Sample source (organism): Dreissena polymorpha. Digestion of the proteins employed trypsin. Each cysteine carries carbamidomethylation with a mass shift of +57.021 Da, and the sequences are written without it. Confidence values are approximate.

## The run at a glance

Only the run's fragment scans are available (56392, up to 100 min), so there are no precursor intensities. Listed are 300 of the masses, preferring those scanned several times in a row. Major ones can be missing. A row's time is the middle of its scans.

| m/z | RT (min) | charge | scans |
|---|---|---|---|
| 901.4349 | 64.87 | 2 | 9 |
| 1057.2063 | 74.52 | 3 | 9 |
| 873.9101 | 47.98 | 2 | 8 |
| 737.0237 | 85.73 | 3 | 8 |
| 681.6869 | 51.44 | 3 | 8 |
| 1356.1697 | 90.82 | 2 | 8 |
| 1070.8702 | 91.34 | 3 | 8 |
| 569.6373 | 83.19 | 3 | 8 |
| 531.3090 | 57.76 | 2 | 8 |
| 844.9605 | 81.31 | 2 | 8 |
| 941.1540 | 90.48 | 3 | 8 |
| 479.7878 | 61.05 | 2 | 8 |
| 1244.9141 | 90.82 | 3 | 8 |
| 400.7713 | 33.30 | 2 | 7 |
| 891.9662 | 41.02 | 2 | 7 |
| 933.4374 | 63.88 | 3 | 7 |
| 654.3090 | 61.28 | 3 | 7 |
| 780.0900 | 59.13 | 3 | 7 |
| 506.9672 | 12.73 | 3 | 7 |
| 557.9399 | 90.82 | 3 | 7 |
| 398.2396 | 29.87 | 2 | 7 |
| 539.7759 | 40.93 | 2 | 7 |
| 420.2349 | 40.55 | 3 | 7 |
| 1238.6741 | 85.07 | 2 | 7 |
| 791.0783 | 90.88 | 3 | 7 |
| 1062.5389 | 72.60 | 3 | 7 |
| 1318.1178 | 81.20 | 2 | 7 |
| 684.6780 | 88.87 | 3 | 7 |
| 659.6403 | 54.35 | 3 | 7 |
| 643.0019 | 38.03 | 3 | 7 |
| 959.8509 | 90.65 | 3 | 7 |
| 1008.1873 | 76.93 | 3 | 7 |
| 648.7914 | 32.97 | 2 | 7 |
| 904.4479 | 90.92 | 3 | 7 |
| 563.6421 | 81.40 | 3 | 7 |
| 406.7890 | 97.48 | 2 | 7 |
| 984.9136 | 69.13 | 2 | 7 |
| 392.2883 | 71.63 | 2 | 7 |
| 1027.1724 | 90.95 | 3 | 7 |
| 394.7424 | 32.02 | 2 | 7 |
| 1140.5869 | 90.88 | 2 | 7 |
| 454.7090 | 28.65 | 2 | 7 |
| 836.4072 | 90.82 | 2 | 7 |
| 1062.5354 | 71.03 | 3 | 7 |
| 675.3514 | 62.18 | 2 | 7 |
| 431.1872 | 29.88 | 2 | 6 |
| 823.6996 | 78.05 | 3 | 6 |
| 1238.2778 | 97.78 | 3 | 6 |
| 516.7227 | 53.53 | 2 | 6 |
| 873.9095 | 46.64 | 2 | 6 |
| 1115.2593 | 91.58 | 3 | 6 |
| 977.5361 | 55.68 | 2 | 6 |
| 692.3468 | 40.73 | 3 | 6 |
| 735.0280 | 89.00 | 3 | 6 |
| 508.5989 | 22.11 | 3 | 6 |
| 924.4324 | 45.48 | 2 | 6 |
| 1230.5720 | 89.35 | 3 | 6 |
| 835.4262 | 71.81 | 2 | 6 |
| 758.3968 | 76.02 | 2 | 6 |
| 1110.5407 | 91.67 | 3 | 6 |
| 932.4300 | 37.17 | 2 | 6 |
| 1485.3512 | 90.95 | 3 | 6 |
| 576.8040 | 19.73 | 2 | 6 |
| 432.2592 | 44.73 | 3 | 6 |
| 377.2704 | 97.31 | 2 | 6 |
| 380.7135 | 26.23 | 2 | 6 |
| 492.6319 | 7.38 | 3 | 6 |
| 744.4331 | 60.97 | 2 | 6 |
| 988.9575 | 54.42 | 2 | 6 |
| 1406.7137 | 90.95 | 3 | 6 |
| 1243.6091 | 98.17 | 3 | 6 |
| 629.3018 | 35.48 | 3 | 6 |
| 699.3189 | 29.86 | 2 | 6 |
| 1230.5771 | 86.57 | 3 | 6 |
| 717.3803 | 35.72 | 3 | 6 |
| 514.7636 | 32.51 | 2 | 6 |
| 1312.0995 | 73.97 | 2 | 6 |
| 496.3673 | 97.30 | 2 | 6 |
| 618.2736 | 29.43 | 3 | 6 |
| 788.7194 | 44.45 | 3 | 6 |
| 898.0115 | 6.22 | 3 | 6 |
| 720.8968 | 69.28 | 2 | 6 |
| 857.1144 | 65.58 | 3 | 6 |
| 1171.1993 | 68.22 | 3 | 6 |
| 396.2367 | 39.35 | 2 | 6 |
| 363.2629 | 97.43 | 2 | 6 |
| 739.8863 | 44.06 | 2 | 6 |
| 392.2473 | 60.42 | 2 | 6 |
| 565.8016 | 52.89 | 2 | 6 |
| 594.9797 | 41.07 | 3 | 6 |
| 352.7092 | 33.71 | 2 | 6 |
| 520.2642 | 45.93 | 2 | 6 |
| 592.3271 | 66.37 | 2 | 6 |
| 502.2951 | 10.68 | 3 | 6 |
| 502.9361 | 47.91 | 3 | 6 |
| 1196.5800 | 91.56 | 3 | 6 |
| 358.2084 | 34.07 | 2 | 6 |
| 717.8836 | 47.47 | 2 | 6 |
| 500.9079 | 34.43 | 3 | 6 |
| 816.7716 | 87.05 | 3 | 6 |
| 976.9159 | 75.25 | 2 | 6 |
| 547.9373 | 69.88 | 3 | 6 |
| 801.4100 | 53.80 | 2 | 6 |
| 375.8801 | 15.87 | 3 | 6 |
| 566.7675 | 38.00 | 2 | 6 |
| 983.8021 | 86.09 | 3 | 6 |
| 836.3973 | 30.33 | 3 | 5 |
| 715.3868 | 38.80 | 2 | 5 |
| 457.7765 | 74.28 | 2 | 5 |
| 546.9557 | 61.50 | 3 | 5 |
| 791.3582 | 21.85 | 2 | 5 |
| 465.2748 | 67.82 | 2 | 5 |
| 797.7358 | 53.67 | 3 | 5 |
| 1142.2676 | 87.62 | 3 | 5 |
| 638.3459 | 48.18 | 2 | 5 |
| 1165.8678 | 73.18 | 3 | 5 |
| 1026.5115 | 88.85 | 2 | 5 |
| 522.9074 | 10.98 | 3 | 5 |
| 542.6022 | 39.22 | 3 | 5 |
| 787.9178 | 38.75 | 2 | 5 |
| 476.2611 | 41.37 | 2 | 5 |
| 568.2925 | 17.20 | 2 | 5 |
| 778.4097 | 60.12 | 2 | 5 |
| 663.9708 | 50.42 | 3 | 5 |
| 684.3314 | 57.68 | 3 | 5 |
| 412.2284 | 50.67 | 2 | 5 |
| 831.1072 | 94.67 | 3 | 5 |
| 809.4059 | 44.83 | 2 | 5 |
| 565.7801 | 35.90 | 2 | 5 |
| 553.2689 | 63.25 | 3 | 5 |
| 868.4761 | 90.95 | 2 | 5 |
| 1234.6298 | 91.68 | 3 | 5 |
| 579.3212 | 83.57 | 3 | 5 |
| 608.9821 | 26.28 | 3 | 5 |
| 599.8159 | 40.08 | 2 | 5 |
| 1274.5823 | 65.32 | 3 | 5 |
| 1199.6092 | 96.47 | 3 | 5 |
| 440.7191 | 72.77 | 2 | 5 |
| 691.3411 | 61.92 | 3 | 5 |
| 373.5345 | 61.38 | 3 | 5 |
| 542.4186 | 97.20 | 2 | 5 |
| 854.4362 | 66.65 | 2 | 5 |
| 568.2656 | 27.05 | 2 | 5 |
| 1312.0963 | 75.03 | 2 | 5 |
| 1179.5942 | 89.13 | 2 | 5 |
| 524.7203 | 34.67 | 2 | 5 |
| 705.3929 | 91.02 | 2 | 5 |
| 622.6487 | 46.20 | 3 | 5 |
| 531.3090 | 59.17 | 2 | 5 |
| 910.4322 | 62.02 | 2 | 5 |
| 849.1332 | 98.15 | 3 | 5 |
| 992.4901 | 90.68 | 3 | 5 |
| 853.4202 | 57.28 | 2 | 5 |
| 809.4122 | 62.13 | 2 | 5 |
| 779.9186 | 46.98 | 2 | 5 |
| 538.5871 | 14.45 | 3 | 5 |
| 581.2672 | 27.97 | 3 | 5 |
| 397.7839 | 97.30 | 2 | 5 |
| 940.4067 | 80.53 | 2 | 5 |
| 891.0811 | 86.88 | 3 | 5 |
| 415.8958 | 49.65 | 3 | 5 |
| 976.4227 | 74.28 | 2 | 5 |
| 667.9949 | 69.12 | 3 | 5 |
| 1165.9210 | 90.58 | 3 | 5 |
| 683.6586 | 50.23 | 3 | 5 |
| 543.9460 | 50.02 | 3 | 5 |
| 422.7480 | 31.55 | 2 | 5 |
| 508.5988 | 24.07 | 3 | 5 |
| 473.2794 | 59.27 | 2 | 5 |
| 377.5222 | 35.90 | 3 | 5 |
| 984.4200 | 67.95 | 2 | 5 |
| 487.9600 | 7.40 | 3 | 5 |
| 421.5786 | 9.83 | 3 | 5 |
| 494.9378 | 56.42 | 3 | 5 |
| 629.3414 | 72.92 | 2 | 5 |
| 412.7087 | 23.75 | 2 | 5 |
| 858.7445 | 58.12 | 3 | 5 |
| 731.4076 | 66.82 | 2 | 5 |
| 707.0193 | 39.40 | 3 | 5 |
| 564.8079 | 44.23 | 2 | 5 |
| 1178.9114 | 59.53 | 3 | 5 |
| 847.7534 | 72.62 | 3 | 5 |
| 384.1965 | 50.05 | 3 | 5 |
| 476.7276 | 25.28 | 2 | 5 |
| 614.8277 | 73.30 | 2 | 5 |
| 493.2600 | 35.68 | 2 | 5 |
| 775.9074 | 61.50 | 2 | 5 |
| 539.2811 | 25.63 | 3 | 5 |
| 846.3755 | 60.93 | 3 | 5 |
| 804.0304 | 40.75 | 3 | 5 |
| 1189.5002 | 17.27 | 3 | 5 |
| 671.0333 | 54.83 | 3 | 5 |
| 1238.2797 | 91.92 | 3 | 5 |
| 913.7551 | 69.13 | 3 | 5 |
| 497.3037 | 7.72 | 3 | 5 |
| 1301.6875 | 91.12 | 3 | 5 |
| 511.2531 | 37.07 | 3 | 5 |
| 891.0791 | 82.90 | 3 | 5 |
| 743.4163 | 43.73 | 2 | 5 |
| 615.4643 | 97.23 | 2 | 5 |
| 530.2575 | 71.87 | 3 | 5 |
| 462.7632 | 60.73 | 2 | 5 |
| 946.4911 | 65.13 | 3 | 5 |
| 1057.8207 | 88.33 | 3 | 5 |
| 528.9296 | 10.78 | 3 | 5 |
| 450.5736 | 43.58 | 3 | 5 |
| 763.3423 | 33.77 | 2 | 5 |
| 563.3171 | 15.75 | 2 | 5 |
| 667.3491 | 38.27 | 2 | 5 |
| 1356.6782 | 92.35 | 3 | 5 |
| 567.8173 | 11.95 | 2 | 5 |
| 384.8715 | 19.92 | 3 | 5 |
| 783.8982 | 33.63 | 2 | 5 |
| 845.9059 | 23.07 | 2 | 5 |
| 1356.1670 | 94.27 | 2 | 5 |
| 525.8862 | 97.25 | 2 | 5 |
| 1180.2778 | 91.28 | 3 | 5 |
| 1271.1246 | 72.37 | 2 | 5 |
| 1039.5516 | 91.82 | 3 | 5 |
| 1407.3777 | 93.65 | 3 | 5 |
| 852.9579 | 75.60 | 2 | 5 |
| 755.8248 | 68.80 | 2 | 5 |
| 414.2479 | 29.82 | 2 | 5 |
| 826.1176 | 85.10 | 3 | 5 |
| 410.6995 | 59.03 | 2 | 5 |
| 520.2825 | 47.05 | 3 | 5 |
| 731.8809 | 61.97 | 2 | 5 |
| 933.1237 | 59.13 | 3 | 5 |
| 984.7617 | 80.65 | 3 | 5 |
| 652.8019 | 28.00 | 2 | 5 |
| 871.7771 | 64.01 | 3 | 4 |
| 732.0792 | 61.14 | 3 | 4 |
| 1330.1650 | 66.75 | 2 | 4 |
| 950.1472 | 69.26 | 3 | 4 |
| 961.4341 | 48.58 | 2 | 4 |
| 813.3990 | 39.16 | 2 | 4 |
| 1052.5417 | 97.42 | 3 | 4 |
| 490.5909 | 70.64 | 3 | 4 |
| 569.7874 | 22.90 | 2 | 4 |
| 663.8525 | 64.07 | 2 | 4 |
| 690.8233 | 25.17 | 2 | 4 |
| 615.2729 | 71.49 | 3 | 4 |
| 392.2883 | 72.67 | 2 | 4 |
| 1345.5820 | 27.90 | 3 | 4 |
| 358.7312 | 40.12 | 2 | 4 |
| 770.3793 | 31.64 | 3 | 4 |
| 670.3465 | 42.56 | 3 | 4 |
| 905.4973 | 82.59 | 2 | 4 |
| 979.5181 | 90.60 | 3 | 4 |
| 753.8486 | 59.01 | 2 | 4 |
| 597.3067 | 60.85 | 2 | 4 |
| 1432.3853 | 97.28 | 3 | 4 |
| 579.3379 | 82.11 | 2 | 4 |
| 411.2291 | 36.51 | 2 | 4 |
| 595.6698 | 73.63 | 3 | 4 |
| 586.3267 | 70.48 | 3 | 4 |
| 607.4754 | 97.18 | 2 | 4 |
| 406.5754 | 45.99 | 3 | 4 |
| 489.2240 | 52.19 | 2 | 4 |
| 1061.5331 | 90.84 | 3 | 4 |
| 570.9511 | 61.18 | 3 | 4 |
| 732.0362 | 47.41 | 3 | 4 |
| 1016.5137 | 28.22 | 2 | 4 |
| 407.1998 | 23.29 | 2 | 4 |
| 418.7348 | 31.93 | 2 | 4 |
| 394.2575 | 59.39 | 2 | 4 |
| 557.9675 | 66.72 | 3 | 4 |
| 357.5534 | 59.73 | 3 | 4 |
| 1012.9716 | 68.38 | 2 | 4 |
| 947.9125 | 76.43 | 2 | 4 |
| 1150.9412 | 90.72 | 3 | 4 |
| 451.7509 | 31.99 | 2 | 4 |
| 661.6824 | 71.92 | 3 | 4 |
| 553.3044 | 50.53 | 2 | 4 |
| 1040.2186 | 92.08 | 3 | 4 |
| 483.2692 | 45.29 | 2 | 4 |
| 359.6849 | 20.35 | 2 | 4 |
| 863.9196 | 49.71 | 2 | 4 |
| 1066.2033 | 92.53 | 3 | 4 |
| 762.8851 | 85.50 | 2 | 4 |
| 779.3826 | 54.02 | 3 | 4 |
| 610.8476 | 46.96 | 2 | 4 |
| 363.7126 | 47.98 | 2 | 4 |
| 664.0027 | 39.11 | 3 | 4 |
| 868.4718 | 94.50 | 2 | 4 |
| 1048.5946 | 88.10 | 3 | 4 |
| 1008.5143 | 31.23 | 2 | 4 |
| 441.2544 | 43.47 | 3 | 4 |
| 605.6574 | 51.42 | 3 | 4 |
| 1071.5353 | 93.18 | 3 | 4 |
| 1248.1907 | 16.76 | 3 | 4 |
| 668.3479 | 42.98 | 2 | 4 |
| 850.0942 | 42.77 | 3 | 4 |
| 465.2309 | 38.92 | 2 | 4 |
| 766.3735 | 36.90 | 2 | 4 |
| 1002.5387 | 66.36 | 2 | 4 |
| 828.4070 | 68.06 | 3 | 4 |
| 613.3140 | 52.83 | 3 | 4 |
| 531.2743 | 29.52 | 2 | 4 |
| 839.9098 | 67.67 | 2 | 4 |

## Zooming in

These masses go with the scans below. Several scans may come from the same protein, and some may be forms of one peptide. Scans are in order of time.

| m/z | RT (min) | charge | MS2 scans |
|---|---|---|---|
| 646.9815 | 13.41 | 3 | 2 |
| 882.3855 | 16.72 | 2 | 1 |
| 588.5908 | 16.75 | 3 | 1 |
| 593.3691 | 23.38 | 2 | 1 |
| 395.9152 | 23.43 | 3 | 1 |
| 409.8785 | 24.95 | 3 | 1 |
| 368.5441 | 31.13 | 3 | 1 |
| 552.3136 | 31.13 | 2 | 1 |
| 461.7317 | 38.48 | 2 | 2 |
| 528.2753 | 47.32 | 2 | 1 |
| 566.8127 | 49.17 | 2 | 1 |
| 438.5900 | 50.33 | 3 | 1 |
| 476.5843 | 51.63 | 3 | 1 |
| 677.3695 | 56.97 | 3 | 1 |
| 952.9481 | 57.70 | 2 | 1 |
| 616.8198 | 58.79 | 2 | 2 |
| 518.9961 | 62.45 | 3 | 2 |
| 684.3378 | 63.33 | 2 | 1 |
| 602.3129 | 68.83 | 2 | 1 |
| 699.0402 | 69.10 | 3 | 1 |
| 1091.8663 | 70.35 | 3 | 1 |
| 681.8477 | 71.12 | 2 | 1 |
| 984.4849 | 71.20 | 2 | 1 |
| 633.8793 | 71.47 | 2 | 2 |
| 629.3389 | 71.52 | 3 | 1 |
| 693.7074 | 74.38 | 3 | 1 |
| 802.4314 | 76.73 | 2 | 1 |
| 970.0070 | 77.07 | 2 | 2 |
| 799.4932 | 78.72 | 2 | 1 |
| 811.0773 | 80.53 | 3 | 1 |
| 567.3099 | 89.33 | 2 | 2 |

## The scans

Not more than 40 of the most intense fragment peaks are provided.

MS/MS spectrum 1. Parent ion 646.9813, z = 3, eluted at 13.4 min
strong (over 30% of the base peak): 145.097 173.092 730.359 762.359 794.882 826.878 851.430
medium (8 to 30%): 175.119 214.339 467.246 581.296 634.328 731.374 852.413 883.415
Assignments: 145.10 [a2+], 173.09 [b2+], 175.12 [y1+], 467.25 [y7++], 581.30 [y9++], 730.36 [y12-CH4SO++], 762.36 [y12++], 794.88 [y13-CH4SO++], 826.88 [y13++], 883.42 [y14++]
Match: TALESQM[Oxidation]EVHREQHAR selected as M+1 0.90
Protein: Kinesin-like protein (DPMN_149554, A0A9D4FG70)

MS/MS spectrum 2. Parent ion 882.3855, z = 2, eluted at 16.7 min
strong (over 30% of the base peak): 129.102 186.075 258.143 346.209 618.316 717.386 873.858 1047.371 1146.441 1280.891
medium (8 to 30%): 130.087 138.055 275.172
Assignments: 129.10 [y1-H2O+], 130.09 [y1-NH3+], 258.14 [y2-NH3+], 275.17 [y2+], 346.21 [y3+], 618.32 [y7+], 717.39 [y8+], 873.86 [precursor-NH3++], 1047.37 [b9+], 1146.44 [b10+]
Match: KGEEDDEEDVGGSAAQK 0.90
Protein: Kinesin-like protein (DPMN_149554, A0A9D4FG70)

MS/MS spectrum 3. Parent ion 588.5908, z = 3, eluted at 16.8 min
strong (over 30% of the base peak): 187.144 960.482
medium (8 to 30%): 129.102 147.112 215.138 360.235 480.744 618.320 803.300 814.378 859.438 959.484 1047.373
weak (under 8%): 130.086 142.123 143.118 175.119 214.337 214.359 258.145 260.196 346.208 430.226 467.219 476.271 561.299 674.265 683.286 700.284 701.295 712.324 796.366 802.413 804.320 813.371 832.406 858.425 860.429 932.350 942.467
The same neutral mass as scan 2, at another charge and at about the same time. Shared peaks include scan 2's b9+, y3+ and y7+.
Assignments: 129.10 [y1-H2O+], 130.09 [y1-NH3+], 147.11 [y1+], 258.15 [y2-NH3+], 346.21 [y3+], 561.30 [y6+], 618.32 [y7+], 674.27 [b6+], 803.30 [b7+], 832.41 [y9+], 932.35 [b8+], 1047.37 [b9+]
Match: KGEEDDEEDVGGSAAQK 0.99
Protein: Kinesin-like protein (DPMN_149554, A0A9D4FG70)

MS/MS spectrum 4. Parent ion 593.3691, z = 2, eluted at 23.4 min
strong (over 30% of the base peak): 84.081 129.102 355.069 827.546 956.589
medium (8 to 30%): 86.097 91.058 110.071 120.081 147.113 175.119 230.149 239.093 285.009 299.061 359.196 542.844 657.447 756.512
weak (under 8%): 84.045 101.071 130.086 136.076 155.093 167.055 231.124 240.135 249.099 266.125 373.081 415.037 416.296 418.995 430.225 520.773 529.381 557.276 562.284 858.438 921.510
Assignments: 84.05 [imm. E-H2O], 84.08 [imm. K-NH3], 86.10 [imm. L/I], 101.07 [imm. Q], 175.12 [y1+], 230.15 [b2+], 359.20 [b3+], 416.30 [y3+], 430.23 [b4+], 529.38 [y4+], 542.84 [y9++], 657.45 [y5+], 756.51 [y6+], 827.55 [y7+], 956.59 [y8+]
Match: TKEAVQLLKR 0.99
Protein: Large ribosomal subunit protein uL4 C-terminal domain-containing protein (DPMN_106586, A0A9D4QJX5)

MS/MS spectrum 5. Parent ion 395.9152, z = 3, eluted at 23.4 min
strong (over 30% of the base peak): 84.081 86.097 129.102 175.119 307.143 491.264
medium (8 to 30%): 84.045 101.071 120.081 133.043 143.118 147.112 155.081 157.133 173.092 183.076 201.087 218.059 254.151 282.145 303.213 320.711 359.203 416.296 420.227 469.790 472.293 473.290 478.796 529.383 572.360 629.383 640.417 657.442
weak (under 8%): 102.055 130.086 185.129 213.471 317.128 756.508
Same neutral mass as scan 4, at another charge and at about the same time. Shared peaks include that scan's y1+, y3+, y4+, y5+ and y6+.
Assignments: 84.05 [imm. E-H2O], 84.08 [imm. K-NH3], 86.10 [imm. L/I], 101.07 [imm. Q], 102.06 [imm. E], 175.12 [y1+], 303.21 [y2+], 320.71 [y5-NH3++], 416.30 [y3+], 469.79 [y8-H2O++], 478.80 [y8++], 529.38 [y4+], 640.42 [y5-NH3+], 657.44 [y5+], 756.51 [y6+]
Match: TKEAVQLLKR 0.99
Protein: Large ribosomal subunit protein uL4 C-terminal domain-containing protein (DPMN_106586, A0A9D4QJX5)

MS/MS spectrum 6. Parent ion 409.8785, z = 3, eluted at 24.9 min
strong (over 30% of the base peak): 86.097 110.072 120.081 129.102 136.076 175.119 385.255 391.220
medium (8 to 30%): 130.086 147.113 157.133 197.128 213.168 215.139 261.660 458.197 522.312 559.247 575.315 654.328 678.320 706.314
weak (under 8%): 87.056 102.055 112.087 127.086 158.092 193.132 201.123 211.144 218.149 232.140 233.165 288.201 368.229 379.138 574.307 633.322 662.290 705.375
Assignments: 86.10 [imm. L/I], 102.06 [imm. E], 110.07 [imm. H], 112.09 [imm. R-NH3], 120.08 [imm. F], 158.09 [y1-NH3+], 175.12 [y1+], 193.13 [y3++], 211.14 [internal PL], 261.66 [y4++], 288.20 [y2+], 368.23 [y3-NH3+], 385.26 [y3+], 458.20 [b4+], 522.31 [y4+], 559.25 [b5+], 678.32 [a6+], 706.31 [b6+]
Match: RGEDTFHPLR 0.99
Protein: Uncharacterized protein (DPMN_175636, A0A9D4IHF7)

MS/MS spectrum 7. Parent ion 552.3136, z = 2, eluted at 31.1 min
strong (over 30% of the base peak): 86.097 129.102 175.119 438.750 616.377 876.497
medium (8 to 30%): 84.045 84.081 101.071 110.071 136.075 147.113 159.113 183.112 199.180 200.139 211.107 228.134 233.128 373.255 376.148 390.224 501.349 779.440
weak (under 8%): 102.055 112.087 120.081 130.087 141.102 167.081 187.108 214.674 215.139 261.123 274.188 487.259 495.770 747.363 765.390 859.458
Assignments: 84.08 [imm. K-NH3], 86.10 [imm. L/I], 112.09 [imm. R-NH3], 136.08 [imm. Y], 175.12 [y1+], 200.14 [a2+], 211.11 [b2-NH3+], 228.13 [b2+], 233.13 [internal PY-CO], 261.12 [internal PY], 274.19 [y2+], 373.26 [y3+], 376.15 [internal PYD], 390.22 [y6++], 438.75 [y7++], 487.26 [y8-NH3++], 495.77 [y8++], 501.35 [y4+], 616.38 [y5+], 779.44 [y6+], 859.46 [y7-NH3+], 876.50 [y7+]
Match: LNPYDKVVR 0.99
Protein: Large ribosomal subunit protein uL4 C-terminal domain-containing protein (DPMN_106586, A0A9D4QJX5)

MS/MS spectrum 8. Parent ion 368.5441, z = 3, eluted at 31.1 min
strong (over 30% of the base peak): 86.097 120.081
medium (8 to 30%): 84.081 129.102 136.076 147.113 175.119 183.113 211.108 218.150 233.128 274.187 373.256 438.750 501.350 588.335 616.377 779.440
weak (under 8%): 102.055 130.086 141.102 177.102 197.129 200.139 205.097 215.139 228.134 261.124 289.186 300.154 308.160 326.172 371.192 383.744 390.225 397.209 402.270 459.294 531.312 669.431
The same neutral mass as scan 7, in a different charge state and at about the same time. Shared peaks include that scan's y1+, y2+, y3+, y4+, y5+, y6+, y6++ and y7++.
Assignments: 84.08 [imm. K-NH3], 86.10 [imm. L/I], 136.08 [imm. Y], 175.12 [y1+], 200.14 [a2+], 211.11 [b2-NH3+], 228.13 [b2+], 233.13 [internal PY-CO], 261.12 [internal PY], 274.19 [y2+], 308.16 [b3-NH3+], 373.26 [y3+], 390.23 [y6++], 438.75 [y7++], 501.35 [y4+], 616.38 [y5+], 779.44 [y6+]
Match: LNPYDKVVR 0.99
Protein: Large ribosomal subunit protein uL4 C-terminal domain-containing protein (DPMN_106586, A0A9D4QJX5)

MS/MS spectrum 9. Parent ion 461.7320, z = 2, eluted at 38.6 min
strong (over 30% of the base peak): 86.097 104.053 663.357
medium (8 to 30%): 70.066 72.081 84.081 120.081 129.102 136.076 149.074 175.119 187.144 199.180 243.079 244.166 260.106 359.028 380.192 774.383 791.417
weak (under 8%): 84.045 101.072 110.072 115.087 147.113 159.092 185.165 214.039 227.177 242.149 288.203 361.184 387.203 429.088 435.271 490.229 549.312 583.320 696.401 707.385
Assignments: 84.05 [imm. Q-NH3], 86.10 [imm. L/I], 101.07 [imm. Q], 104.05 [imm. M], 120.08 [imm. F], 175.12 [y1+], 243.08 [b2-NH3+], 260.11 [b2+], 288.20 [y2+], 435.27 [y3+], 549.31 [y4+], 663.36 [y5+], 774.38 [y6-NH3+], 791.42 [y6+]
Match: MQNNFLR 0.99
Protein: Uncharacterized protein (DPMN_121836, A0A9D4GNJ1)

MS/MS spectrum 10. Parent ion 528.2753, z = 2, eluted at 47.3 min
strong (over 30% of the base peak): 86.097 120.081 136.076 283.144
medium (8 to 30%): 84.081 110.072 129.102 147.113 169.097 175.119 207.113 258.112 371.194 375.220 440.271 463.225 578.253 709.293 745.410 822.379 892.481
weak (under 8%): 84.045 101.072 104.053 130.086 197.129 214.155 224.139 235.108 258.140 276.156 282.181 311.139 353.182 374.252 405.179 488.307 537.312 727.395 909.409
Assignments: 84.05 [imm. E-H2O], 84.08 [imm. K-NH3], 86.10 [imm. L/I], 101.07 [imm. Q], 120.08 [imm. F], 129.10 [y1-H2O+], 130.09 [y1-NH3+], 136.08 [imm. Y], 147.11 [y1+], 276.16 [y2+], 283.14 [a2+], 311.14 [b2+], 353.18 [internal EQI-H2O], 371.19 [internal EQI], 375.22 [y3+], 405.18 [internal FEQ], 488.31 [y4+], 727.40 [y6-H2O+], 745.41 [y6+], 892.48 [y7+]
Match: YFEQIVEK 0.99
Protein: Importin N-terminal domain-containing protein (DPMN_172139, A0A9D4IFS8)
Probably co-isolated: FSLMDNSSR [z=2] - 175.12 [y1+], 235.11 [b2+], 463.23 [y4+], 578.25 [y5+], 709.29 [y6+], 822.38 [y7+], 909.41 [y8+]

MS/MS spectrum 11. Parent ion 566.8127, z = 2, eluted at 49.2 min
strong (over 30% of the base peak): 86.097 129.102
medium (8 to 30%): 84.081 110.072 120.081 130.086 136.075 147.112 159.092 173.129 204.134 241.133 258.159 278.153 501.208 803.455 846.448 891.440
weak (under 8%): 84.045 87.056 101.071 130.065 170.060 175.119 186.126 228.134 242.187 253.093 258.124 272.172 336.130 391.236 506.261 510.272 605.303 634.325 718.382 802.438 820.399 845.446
Assignments: 84.05 [imm. Q-NH3], 84.08 [imm. K-NH3], 86.10 [imm. L/I], 101.07 [imm. Q], 129.10 [y1-H2O+], 130.09 [y1-NH3+], 147.11 [y1+], 159.09 [imm. W], 242.19 [b2+], 278.15 [y2+], 391.24 [y3+], 501.21 [internal AWQD], 506.26 [y4+], 510.27 [y8++], 634.33 [y5+], 820.40 [y6+], 891.44 [y7+]
Match: LKAWQDIMK 0.99
Protein: Large ribosomal subunit protein uL4 C-terminal domain-containing protein (DPMN_106586, A0A9D4QJX5)

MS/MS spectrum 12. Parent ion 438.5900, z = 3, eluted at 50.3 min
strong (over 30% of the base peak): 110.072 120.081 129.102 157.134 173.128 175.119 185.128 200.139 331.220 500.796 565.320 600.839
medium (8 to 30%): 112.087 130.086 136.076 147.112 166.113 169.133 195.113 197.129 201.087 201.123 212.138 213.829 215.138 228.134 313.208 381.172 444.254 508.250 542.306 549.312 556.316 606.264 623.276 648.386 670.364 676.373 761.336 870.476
Assignments: 112.09 [imm. R-NH3], 157.13 [a2+], 166.11 [y2++], 173.13 [internal LS-CO], 175.12 [y1+], 185.13 [b2+], 201.09 [internal AE], 201.12 [internal LS], 313.21 [y2-H2O+], 331.22 [y2+], 444.25 [y7++], 500.80 [y8++], 542.31 [y4-NH3+], 556.32 [y9-H2O++], 565.32 [y9++], 600.84 [y10++], 670.36 [y5-NH3+], 870.48 [y7-NH3+]
Match: LAELSLQIDRR 0.99
Protein: Kinesin-like protein (DPMN_149554, A0A9D4FG70)

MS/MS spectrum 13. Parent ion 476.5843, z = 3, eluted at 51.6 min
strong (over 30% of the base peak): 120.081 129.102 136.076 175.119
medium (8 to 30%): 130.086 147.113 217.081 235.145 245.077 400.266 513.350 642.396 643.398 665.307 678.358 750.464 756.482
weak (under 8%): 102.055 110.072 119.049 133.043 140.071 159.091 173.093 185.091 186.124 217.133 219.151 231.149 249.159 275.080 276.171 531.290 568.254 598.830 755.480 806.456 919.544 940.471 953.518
Assignments: 102.06 [a1+], 120.08 [imm. F], 129.10 [y1-H2O+], 130.09 [y1-NH3+], 136.08 [imm. Y], 147.11 [y1+], 598.83 [y10++]
Match: ETYDRFGLQGLK selected as M+1 0.60
Protein: Uncharacterized protein (DPMN_175636, A0A9D4IHF7), if the peptide is right

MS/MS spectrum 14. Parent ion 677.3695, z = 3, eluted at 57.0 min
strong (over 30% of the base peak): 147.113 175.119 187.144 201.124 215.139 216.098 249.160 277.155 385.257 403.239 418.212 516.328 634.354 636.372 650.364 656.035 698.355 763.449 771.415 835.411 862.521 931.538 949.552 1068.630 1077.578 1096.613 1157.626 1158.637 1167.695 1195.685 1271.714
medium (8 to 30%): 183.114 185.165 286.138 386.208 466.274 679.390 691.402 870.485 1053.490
Assignments: 147.11 [y1+], 418.21 [y6++], 466.27 [b9-H2O++], 634.35 [y5-CH4SO+], 650.36 [b6+], 656.04 [precursor-CH4SO+++], 698.36 [y5+], 763.45 [b7+], 771.42 [y6-CH4SO+], 835.41 [y6+], 862.52 [b8+], 870.49 [y7-CH4SO+], 931.54 [b9-H2O+], 949.55 [b9+], 1068.63 [a10+], 1096.61 [b10+], 1167.70 [a11+], 1195.69 [b11+]
Match: APIRPDIVSFVHFEM[Oxidation]KK 0.99
Protein: Large ribosomal subunit protein uL4 C-terminal domain-containing protein (DPMN_106586, A0A9D4QJX5)

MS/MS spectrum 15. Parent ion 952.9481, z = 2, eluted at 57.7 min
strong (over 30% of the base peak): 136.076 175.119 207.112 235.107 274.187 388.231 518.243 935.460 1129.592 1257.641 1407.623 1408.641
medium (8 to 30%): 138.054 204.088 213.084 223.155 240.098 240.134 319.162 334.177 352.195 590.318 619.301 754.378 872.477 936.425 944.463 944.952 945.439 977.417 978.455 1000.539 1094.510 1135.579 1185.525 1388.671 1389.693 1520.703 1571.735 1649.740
Assignments: 175.12 [y1+], 388.23 [y4+], 872.48 [y8+], 1000.54 [y9+], 1129.59 [y10+], 1257.64 [y11+], 1388.67 [y12+]
Match: MEQQMQEQEELIAAAR 0.90
Protein: Kinesin-like protein (DPMN_149554, A0A9D4FG70)

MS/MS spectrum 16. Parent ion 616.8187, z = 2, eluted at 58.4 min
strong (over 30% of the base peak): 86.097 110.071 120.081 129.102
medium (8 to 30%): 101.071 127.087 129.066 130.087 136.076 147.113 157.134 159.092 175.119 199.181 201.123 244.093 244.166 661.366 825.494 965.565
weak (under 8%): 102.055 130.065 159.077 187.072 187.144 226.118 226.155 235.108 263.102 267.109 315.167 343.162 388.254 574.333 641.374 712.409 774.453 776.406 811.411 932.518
Assignments: 86.10 [imm. L/I], 101.07 [a2+], 129.07 [b2+], 129.10 [y1-H2O+], 130.09 [y1-NH3+], 147.11 [y1+], 159.09 [imm. W], 201.12 [y2-NH3+], 244.09 [internal AGD], 388.25 [y4+], 574.33 [y5+], 661.37 [y6+], 774.45 [y7+], 932.52 [y9+]
Match: GAGDGTISWGLAK 0.99
Protein: UBC core domain-containing protein (DPMN_173420, A0A9D4IFH4)

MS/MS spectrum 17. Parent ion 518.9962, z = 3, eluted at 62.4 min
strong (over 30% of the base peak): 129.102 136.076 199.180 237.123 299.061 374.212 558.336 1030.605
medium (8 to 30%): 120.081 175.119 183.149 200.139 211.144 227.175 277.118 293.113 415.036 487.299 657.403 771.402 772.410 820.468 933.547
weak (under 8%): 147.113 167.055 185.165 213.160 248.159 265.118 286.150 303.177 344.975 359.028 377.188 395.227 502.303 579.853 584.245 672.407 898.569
Assignments: 136.08 [imm. Y], 175.12 [y1+], 183.15 [internal PL-CO], 185.17 [internal IV-CO], 199.18 [a2+], 200.14 [internal AK], 211.14 [internal PL], 213.16 [internal IV], 227.18 [b2+], 286.15 [y2-NH3+], 303.18 [y2+], 374.21 [y3+], 487.30 [y4+], 502.30 [internal KPLY], 558.34 [y5+], 579.85 [y10++], 657.40 [y6+], 820.47 [y7+], 898.57 [b8+], 933.55 [y8+], 1030.61 [y9+]
Match: IIVAKPLYVALAQR 0.99
Protein: RRM domain-containing protein (DPMN_183031, A0A9D4I554)

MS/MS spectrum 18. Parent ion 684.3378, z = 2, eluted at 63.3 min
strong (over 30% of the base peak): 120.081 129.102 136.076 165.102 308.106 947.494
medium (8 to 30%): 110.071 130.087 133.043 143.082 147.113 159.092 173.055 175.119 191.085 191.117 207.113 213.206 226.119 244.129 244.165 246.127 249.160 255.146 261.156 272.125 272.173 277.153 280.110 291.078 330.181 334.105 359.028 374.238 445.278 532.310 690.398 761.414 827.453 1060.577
Assignments: 120.08 [imm. F], 129.10 [y1-H2O+], 130.09 [y1-NH3+], 133.04 [imm. C(cam)], 147.11 [y1+], 159.09 [imm. W], 244.13 [y2-NH3+], 261.16 [y2+], 280.11 [a2+], 308.11 [b2+], 374.24 [y3+], 445.28 [y4+], 532.31 [y5+], 761.41 [y7+], 947.49 [y8+], 1060.58 [y9+]
Match: FCIWTQSAINK 0.90
Protein: Large ribosomal subunit protein uL4 C-terminal domain-containing protein (DPMN_106586, A0A9D4QJX5)

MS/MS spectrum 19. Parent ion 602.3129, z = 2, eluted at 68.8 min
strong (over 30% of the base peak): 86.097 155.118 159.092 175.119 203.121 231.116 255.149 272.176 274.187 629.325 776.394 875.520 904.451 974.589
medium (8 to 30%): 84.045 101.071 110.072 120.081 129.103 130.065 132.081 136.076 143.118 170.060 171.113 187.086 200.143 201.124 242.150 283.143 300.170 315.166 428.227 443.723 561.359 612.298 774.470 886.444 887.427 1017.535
Assignments: 84.05 [imm. E-H2O], 86.10 [imm. L/I], 101.07 [imm. Q], 120.08 [imm. F], 159.09 [imm. W], 175.12 [y1+], 242.15 [internal LQ], 272.18 [a2+], 274.19 [y2+], 300.17 [b2+], 315.17 [y5++], 428.23 [b3+], 443.72 [y7-H2O++], 612.30 [y5-NH3+], 629.33 [y5+], 776.39 [y6+], 886.44 [y7-H2O+], 887.43 [y7-NH3+], 904.45 [y7+], 1017.54 [y8+]
Match: WLQFPEEVR 0.99
Protein: Importin N-terminal domain-containing protein (DPMN_172139, A0A9D4IFS8)

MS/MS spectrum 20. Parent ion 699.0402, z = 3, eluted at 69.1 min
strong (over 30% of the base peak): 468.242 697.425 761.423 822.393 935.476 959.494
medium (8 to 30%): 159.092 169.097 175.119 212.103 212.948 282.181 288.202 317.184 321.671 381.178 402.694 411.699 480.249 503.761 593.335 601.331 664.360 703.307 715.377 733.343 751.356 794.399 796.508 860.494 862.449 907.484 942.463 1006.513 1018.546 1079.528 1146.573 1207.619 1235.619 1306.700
Assignments: 169.10 [internal PA], 282.18 [internal PAL], 317.18 [y3-CH4SO+], 381.18 [y3+], 402.69 [b7-H2O++], 411.70 [b7++], 468.24 [b8++], 480.25 [y4+], 503.76 [b9++], 593.34 [y5+], 697.43 [y7-CH4SO+], 733.34 [b6-H2O+], 751.36 [b6+], 761.42 [y7+], 794.40 [a7+], 822.39 [b7+], 860.49 [y8+], 907.48 [a8+], 935.48 [b8+], 1006.51 [b9+], 1146.57 [b11-H2O+], 1207.62 [a12+], 1235.62 [b12+]
Match: RYALCSALAASAVPALVM[Oxidation]SK 0.99
Protein: Large ribosomal subunit protein uL4 C-terminal domain-containing protein (DPMN_106586, A0A9D4QJX5)

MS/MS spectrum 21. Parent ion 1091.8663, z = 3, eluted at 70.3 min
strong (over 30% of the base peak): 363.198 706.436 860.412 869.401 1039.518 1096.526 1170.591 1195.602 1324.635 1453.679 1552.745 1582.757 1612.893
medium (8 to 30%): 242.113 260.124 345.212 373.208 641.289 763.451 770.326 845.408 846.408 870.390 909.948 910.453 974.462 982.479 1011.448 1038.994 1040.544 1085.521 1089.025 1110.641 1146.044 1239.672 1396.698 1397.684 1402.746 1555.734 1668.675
Assignments: 363.20 [y3+], 641.29 [y5+], 763.45 [b7+], 770.33 [y6+], 845.41 [y14++], 860.41 [b15++], 869.40 [y7+], 909.95 [b16++], 910.45 [b16++ 13C], 974.46 [b17++], 982.48 [y8+], 1038.99 [b18++], 1085.52 [precursor-NH3+++], 1096.53 [y9+], 1170.59 [b10+], 1195.60 [y10+], 1324.64 [y11+], 1396.70 [b12+], 1397.68 [b24++], 1453.68 [y12+], 1552.75 [y13+], 1582.76 [b14+]
Match: LLPARPDFEMPEGEHVEEVNLVEYDSTR selected as M+2 0.99
Protein: Uncharacterized protein (DPMN_175636, A0A9D4IHF7)

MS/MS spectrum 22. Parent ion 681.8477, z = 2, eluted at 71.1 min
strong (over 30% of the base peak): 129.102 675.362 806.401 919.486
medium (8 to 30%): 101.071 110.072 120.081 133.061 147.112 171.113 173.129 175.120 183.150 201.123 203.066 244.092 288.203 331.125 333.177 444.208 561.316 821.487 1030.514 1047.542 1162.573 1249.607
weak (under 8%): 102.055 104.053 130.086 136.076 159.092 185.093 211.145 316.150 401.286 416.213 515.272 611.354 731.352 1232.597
Assignments: 101.07 [imm. Q], 104.05 [imm. M], 173.13 [a2+], 175.12 [y1+], 201.12 [b2+], 203.07 [internal SD], 244.09 [internal DQ], 288.20 [y2+], 316.15 [b3+], 331.13 [internal SDQ], 401.29 [y3+], 416.21 [a4+], 444.21 [b4+], 561.32 [y4+], 675.36 [y5+], 806.40 [y6+], 919.49 [y7+], 1030.51 [y8-NH3+], 1047.54 [y8+], 1162.57 [y9+], 1249.61 [y10+]
Match: ISDQIMNCLLR 0.99
Protein: Importin N-terminal domain-containing protein (DPMN_172139, A0A9D4IFS8)

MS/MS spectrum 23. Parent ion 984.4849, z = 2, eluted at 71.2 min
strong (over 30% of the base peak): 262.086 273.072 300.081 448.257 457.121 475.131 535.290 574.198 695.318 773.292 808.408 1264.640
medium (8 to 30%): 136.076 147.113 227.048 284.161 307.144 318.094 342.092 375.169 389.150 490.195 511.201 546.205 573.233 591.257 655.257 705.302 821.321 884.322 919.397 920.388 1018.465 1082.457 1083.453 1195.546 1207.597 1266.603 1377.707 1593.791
Assignments: 147.11 [y1+], 262.09 [b2+], 375.17 [b3+], 389.15 [internal CID], 448.26 [y4+], 490.20 [b4+], 535.29 [y5+], 573.23 [b5-H2O+], 695.32 [y6+], 808.41 [y7+], 1207.60 [y11+], 1264.64 [y12+], 1377.71 [y13+], 1593.79 [y15+]
Match: TCIDTIGSAQLICSPGFK 0.99
Protein: Uncharacterized protein (DPMN_091589, A0A9D4R041)

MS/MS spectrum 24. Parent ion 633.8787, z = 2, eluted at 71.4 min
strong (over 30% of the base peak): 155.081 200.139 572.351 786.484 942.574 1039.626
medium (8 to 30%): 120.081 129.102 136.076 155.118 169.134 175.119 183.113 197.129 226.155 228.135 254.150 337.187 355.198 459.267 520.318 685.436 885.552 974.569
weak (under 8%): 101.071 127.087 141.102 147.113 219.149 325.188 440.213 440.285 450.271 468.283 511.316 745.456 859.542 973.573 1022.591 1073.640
Assignments: 127.09 [internal PG-CO], 155.08 [internal PG], 175.12 [y1+], 200.14 [a2+], 228.14 [b2+], 254.15 [internal PGV], 325.19 [b3+], 355.20 [internal PGVT], 440.29 [internal LLNV], 459.27 [y4+], 468.28 [internal PGVTL], 511.32 [y10-H2O++], 520.32 [y10++], 572.35 [y5+], 685.44 [y6+], 786.48 [y7+], 885.55 [y8+], 942.57 [y9+], 1022.59 [y10-NH3+], 1039.63 [y10+]
Match: NIPGVTLLNVAR 0.99
Protein: Large ribosomal subunit protein uL4 C-terminal domain-containing protein (DPMN_106586, A0A9D4QJX5)

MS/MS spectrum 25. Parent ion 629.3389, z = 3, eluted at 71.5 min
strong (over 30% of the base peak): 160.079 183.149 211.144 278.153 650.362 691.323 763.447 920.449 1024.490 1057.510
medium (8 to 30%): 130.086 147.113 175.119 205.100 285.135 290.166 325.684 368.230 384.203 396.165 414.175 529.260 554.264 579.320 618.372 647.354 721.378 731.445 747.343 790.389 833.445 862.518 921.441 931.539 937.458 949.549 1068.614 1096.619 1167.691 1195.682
Against scan 14, this peptide measures about 144.09 Da lighter. Shared peaks include that scan's b6+, b7+, b8+, b9+, b10+, b11+ and y1+. Shifted by that mass: that scan's y5+ to 554.26 (y4+ here), y6+ to 691.32 (y5+ here).
Assignments: 130.09 [y1-NH3+], 147.11 [y1+], 183.15 [internal PI-CO], 211.14 [internal PI], 278.15 [y2+], 285.14 [internal HF], 325.68 [b6++], 384.20 [internal FVH], 396.17 [internal HFE-H2O], 414.18 [internal HFE], 554.26 [y4+], 650.36 [b6+], 691.32 [y5+], 763.45 [b7+], 790.39 [y6+], 862.52 [b8+], 931.54 [b9-H2O+], 937.46 [y7+], 949.55 [b9+], 1024.49 [y8+], 1068.61 [a10+], 1096.62 [b10+], 1167.69 [a11+], 1195.68 [b11+]
Match: APIRPDIVSFVHFEMK 0.99
Protein: Large ribosomal subunit protein uL4 C-terminal domain-containing protein (DPMN_106586, A0A9D4QJX5)

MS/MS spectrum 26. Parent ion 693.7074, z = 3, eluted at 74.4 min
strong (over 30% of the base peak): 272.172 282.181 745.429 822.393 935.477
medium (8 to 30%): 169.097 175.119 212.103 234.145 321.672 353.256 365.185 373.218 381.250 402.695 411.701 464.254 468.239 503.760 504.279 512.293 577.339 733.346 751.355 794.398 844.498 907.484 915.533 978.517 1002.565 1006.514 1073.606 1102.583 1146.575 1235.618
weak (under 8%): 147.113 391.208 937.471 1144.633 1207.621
Compared with scan 20, this peptide measures about 16.00 Da lighter. Recurring here: that scan's b6+, b7+, b7++, b8+, b8++, b9+, b9++ and b12+. Shifted by that mass: that scan's y3+ to 365.19, y4+ to 464.25, y5+ to 577.34, y7+ to 745.43, y8+ to 844.50.
Assignments: 147.11 [y1+], 169.10 [internal PA], 234.15 [y2+], 282.18 [internal PAL], 365.19 [y3+], 373.22 [y7++], 381.25 [internal VPAL], 391.21 [b3+], 402.70 [b7-H2O++], 411.70 [b7++], 464.25 [y4+], 468.24 [b8++], 503.76 [b9++], 512.29 [internal PALVM], 577.34 [y5+], 733.35 [b6-H2O+], 745.43 [y7+], 751.36 [b6+], 794.40 [a7+], 822.39 [b7+], 844.50 [y8+], 907.48 [a8+], 915.53 [y9+], 935.48 [b8+], 978.52 [a9+], 1002.57 [y10+], 1006.51 [b9+], 1073.61 [y11+], 1144.63 [y12+], 1146.58 [b11-H2O+], 1207.62 [a12+], 1235.62 [b12+]
Match: RYALCSALAASAVPALVMSK 0.99
Protein: Large ribosomal subunit protein uL4 C-terminal domain-containing protein (DPMN_106586, A0A9D4QJX5)

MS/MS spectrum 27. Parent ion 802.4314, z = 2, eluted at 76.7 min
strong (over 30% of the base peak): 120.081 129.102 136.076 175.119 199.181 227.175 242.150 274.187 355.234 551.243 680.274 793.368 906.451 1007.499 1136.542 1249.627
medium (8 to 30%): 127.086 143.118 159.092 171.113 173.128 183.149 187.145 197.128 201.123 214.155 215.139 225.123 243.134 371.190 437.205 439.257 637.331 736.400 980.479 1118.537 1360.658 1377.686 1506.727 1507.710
Assignments: 175.12 [y1+], 187.15 [internal TI-CO], 197.13 [internal TI-H2O], 199.18 [a2+], 214.16 [internal LQ-CO], 215.14 [internal TI], 225.12 [internal LE-H2O], 227.18 [b2+], 242.15 [internal LQ], 243.13 [internal LE], 355.23 [b3+], 371.19 [internal QLE], 551.24 [y5+], 793.37 [y7+], 906.45 [y8+], 1007.50 [y9+], 1118.54 [y10-H2O+], 1136.54 [y10+], 1249.63 [y11+], 1360.66 [y12-NH3+], 1377.69 [y12+]
Match: ILQLETIIESSSDR 0.99
Protein: Importin N-terminal domain-containing protein (DPMN_172139, A0A9D4IFS8)

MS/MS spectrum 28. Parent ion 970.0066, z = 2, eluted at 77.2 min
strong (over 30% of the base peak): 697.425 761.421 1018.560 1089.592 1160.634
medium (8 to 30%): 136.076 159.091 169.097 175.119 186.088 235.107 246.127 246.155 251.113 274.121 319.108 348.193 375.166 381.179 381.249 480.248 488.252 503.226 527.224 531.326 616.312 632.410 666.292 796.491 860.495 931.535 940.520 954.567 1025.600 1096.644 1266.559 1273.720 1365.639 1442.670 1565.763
Relative to scan 20, this peptide measures about 156.10 Da lighter. Recurring here: that scan's y3+, y4+, y7+ and y8+. Moved by the same mass: scan 20's b7+ to 666.29 (b6+ here).
Assignments: 136.08 [imm. Y], 169.10 [internal PA], 235.11 [b2+], 246.13 [internal LC-CO], 274.12 [internal LC], 319.11 [internal CSA], 348.19 [b3+], 381.18 [y3+], 381.25 [internal VPAL], 480.25 [y4+], 666.29 [b6+], 697.43 [y7-CH4SO+], 761.42 [y7+], 796.49 [y8-CH4SO+], 860.50 [y8+], 931.54 [y9+], 954.57 [y10-CH4SO+], 1018.56 [y10+], 1025.60 [y11-CH4SO+], 1089.59 [y11+], 1160.63 [y12+], 1273.72 [y13+]
Match: YALCSALAASAVPALVM[Oxidation]SK 0.99
Protein: Large ribosomal subunit protein uL4 C-terminal domain-containing protein (DPMN_106586, A0A9D4QJX5)

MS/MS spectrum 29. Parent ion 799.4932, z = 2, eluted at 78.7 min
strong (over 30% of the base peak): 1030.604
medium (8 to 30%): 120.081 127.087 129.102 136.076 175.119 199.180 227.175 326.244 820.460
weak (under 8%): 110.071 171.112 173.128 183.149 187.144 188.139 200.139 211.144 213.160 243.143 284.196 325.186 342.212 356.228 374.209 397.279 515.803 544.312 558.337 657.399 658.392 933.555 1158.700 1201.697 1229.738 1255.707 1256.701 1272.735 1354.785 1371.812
Compared with scan 17, the neutral mass is about 43.01 Da heavier. The peaks in common include that scan's b2+, y1+, y3+, y5+, y6+, y7+, y8+ and y9+.
Assignments: 136.08 [imm. Y], 171.11 [internal VA], 175.12 [y1+], 183.15 [internal PL-CO], 199.18 [a2+], 211.14 [internal PL], 213.16 [internal IV], 227.18 [b2+], 243.14 [internal AK[Carbamyl]], 284.20 [internal IVA], 326.24 [b3+], 342.21 [internal VAK[Carbamyl]], 374.21 [y3+], 397.28 [b4+], 515.80 [y9++], 544.31 [internal PLYVA], 558.34 [y5+], 657.40 [y6+], 820.46 [y7+], 933.56 [y8+], 1030.60 [y9+], 1201.70 [y10+], 1255.71 [y11-NH3+], 1256.70 [y11-NH3+ 13C], 1272.74 [y11+], 1354.79 [y12-NH3+], 1371.81 [y12+]
Match: IIVAK[Carbamyl]PLYVALAQR 0.90
Protein: RRM domain-containing protein (DPMN_183031, A0A9D4I554)

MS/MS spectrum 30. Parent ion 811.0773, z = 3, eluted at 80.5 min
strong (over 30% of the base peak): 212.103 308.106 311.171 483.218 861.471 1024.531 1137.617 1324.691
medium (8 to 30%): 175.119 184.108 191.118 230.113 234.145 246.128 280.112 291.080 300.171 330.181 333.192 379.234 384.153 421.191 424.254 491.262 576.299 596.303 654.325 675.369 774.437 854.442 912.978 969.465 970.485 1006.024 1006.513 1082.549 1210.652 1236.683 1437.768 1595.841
Against scan 18, the neutral mass is about 1063.55 Da heavier. Recurring here: that scan's b2+. Moved by the same mass: scan 18's y1+ to 1210.65 (y10+ here), y2+ to 1324.69 (y11+ here), y3+ to 1437.77 (y12+ here), y5+ to 1595.84 (y14+ here).
Assignments: 280.11 [a2+], 308.11 [b2+], 333.19 [y2+], 421.19 [b3+], 491.26 [y4+], 654.33 [y5+], 854.44 [y7+], 912.98 [y16++], 969.47 [y8+], 1006.02 [y17++], 1082.55 [y9+], 1210.65 [y10+], 1324.69 [y11+], 1437.77 [y12+], 1595.84 [y14+]
Match: FCIWTQSAINKLDSIYGTWK 0.99
Protein: Large ribosomal subunit protein uL4 C-terminal domain-containing protein (DPMN_106586, A0A9D4QJX5)

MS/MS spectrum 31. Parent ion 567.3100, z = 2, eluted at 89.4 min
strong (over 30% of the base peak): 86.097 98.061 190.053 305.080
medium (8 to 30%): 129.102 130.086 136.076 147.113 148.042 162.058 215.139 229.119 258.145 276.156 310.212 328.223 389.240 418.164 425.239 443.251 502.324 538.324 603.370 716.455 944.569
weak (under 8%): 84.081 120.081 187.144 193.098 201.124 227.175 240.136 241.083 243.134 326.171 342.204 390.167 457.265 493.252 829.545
Assignments: 84.08 [imm. K-NH3], 86.10 [imm. L/I], 129.10 [y1-H2O+], 130.09 [y1-NH3+], 147.11 [y1+], 162.06 [a1+], 187.14 [internal LT-CO], 190.05 [b1+], 201.12 [internal DL-CO], 215.14 [internal LT], 227.18 [internal LL], 229.12 [internal DL], 241.08 [b2-CH4SO+], 243.13 [internal LE], 258.15 [y2-H2O+], 276.16 [y2+], 305.08 [b2+], 310.21 [internal LLT-H2O], 328.22 [internal LLT], 342.20 [internal DLL], 389.24 [y3+], 390.17 [a3+], 418.16 [b3+], 443.25 [internal DLLT], 457.27 [internal TILE], 502.32 [y4+], 603.37 [y5+], 716.46 [y6+], 829.55 [y7+], 944.57 [y8+]
Match: [Acetyl]-M[Oxidation]DLLTILEK 0.99
Protein: Importin N-terminal domain-containing protein (DPMN_172139, A0A9D4IFS8)

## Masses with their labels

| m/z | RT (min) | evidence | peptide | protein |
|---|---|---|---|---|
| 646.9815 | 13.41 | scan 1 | TALESQM[Oxidation]EVHREQHAR selected as M+1 | Kinesin-like protein (A0A9D4FG70) |
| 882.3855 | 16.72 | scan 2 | KGEEDDEEDVGGSAAQK | Kinesin-like protein (A0A9D4FG70) |
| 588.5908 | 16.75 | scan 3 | KGEEDDEEDVGGSAAQK | Kinesin-like protein (A0A9D4FG70) |
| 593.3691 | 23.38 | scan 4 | TKEAVQLLKR | Large ribosomal subunit protein uL4 C-terminal domain-containing protein (A0A9D4QJX5) |
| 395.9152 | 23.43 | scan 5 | TKEAVQLLKR | Large ribosomal subunit protein uL4 C-terminal domain-containing protein (A0A9D4QJX5) |
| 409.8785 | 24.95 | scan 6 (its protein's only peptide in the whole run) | RGEDTFHPLR | Uncharacterized protein (A0A9D4IHF7) (rests on one peptide) |
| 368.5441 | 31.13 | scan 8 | LNPYDKVVR | Large ribosomal subunit protein uL4 C-terminal domain-containing protein (A0A9D4QJX5) |
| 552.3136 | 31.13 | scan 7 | LNPYDKVVR | Large ribosomal subunit protein uL4 C-terminal domain-containing protein (A0A9D4QJX5) |
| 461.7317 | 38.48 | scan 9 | MQNNFLR | Uncharacterized protein (A0A9D4GNJ1) |
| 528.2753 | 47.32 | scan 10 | YFEQIVEK | Importin N-terminal domain-containing protein (A0A9D4IFS8) |
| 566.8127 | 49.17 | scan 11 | LKAWQDIMK | Large ribosomal subunit protein uL4 C-terminal domain-containing protein (A0A9D4QJX5) |
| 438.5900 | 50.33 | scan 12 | LAELSLQIDRR | Kinesin-like protein (A0A9D4FG70) |
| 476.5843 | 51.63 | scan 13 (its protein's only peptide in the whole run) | ETYDRFGLQGLK selected as M+1 (uncertain) | Uncharacterized protein (A0A9D4IHF7), if the peptide is right (rests on one peptide) |
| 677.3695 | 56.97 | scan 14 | APIRPDIVSFVHFEM[Oxidation]KK | Large ribosomal subunit protein uL4 C-terminal domain-containing protein (A0A9D4QJX5) |
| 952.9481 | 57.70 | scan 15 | MEQQMQEQEELIAAAR | Kinesin-like protein (A0A9D4FG70) |
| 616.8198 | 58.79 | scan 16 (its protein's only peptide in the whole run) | GAGDGTISWGLAK | UBC core domain-containing protein (A0A9D4IFH4) (rests on one peptide) |
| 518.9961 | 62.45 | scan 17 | IIVAKPLYVALAQR | RRM domain-containing protein (A0A9D4I554) |
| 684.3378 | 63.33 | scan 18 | FCIWTQSAINK | Large ribosomal subunit protein uL4 C-terminal domain-containing protein (A0A9D4QJX5) |
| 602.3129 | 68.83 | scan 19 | WLQFPEEVR | Importin N-terminal domain-containing protein (A0A9D4IFS8) |
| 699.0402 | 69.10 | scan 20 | RYALCSALAASAVPALVM[Oxidation]SK | Large ribosomal subunit protein uL4 C-terminal domain-containing protein (A0A9D4QJX5) |
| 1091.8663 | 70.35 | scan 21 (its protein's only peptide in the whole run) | LLPARPDFEMPEGEHVEEVNLVEYDSTR selected as M+2 | Uncharacterized protein (A0A9D4IHF7) (rests on one peptide) |
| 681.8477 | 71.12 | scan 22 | ISDQIMNCLLR | Importin N-terminal domain-containing protein (A0A9D4IFS8) |
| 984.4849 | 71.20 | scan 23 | TCIDTIGSAQLICSPGFK | Uncharacterized protein (A0A9D4R041) |
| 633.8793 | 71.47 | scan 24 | NIPGVTLLNVAR | Large ribosomal subunit protein uL4 C-terminal domain-containing protein (A0A9D4QJX5) |
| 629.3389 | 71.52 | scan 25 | APIRPDIVSFVHFEMK | Large ribosomal subunit protein uL4 C-terminal domain-containing protein (A0A9D4QJX5) |
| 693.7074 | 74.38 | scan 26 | RYALCSALAASAVPALVMSK | Large ribosomal subunit protein uL4 C-terminal domain-containing protein (A0A9D4QJX5) |
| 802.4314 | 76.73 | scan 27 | ILQLETIIESSSDR | Importin N-terminal domain-containing protein (A0A9D4IFS8) |
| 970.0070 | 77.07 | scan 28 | YALCSALAASAVPALVM[Oxidation]SK | Large ribosomal subunit protein uL4 C-terminal domain-containing protein (A0A9D4QJX5) |
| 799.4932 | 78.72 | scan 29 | IIVAK[Carbamyl]PLYVALAQR | RRM domain-containing protein (A0A9D4I554) |
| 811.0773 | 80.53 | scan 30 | FCIWTQSAINKLDSIYGTWK | Large ribosomal subunit protein uL4 C-terminal domain-containing protein (A0A9D4QJX5) |
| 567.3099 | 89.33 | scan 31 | [Acetyl]-M[Oxidation]DLLTILEK | Importin N-terminal domain-containing protein (A0A9D4IFS8) |

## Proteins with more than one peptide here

- Scans 1, 2, 3, 12 and 15: 4 peptides of Kinesin-like protein (DPMN_149554, A0A9D4FG70). These scans cover residues 461-476, 711-726, 777-787 and 829-845 of its 970 residues.
- Scans 4, 5, 7, 8, 11, 14, 18, 20, 24, 25, 26, 28 and 30: 10 peptides of Large ribosomal subunit protein uL4 C-terminal domain-containing protein (DPMN_106586, A0A9D4QJX5). These scans cover residues 28-44, 119-138, 162-180, 221-232, 247-266 and 326-334 of its 382 residues.
- Scans 6 and 21: 2 peptides of Uncharacterized protein (DPMN_175636, A0A9D4IHF7). These scans cover residues 117-126 and 359-386 of its 418 residues. Scan 13 may belong here too.
- Scans 10, 19, 22, 27 and 31: 5 peptides of Importin N-terminal domain-containing protein (DPMN_172139, A0A9D4IFS8). These scans cover residues 1-9, 80-88, 502-509, 561-574 and 603-613 of its 879 residues.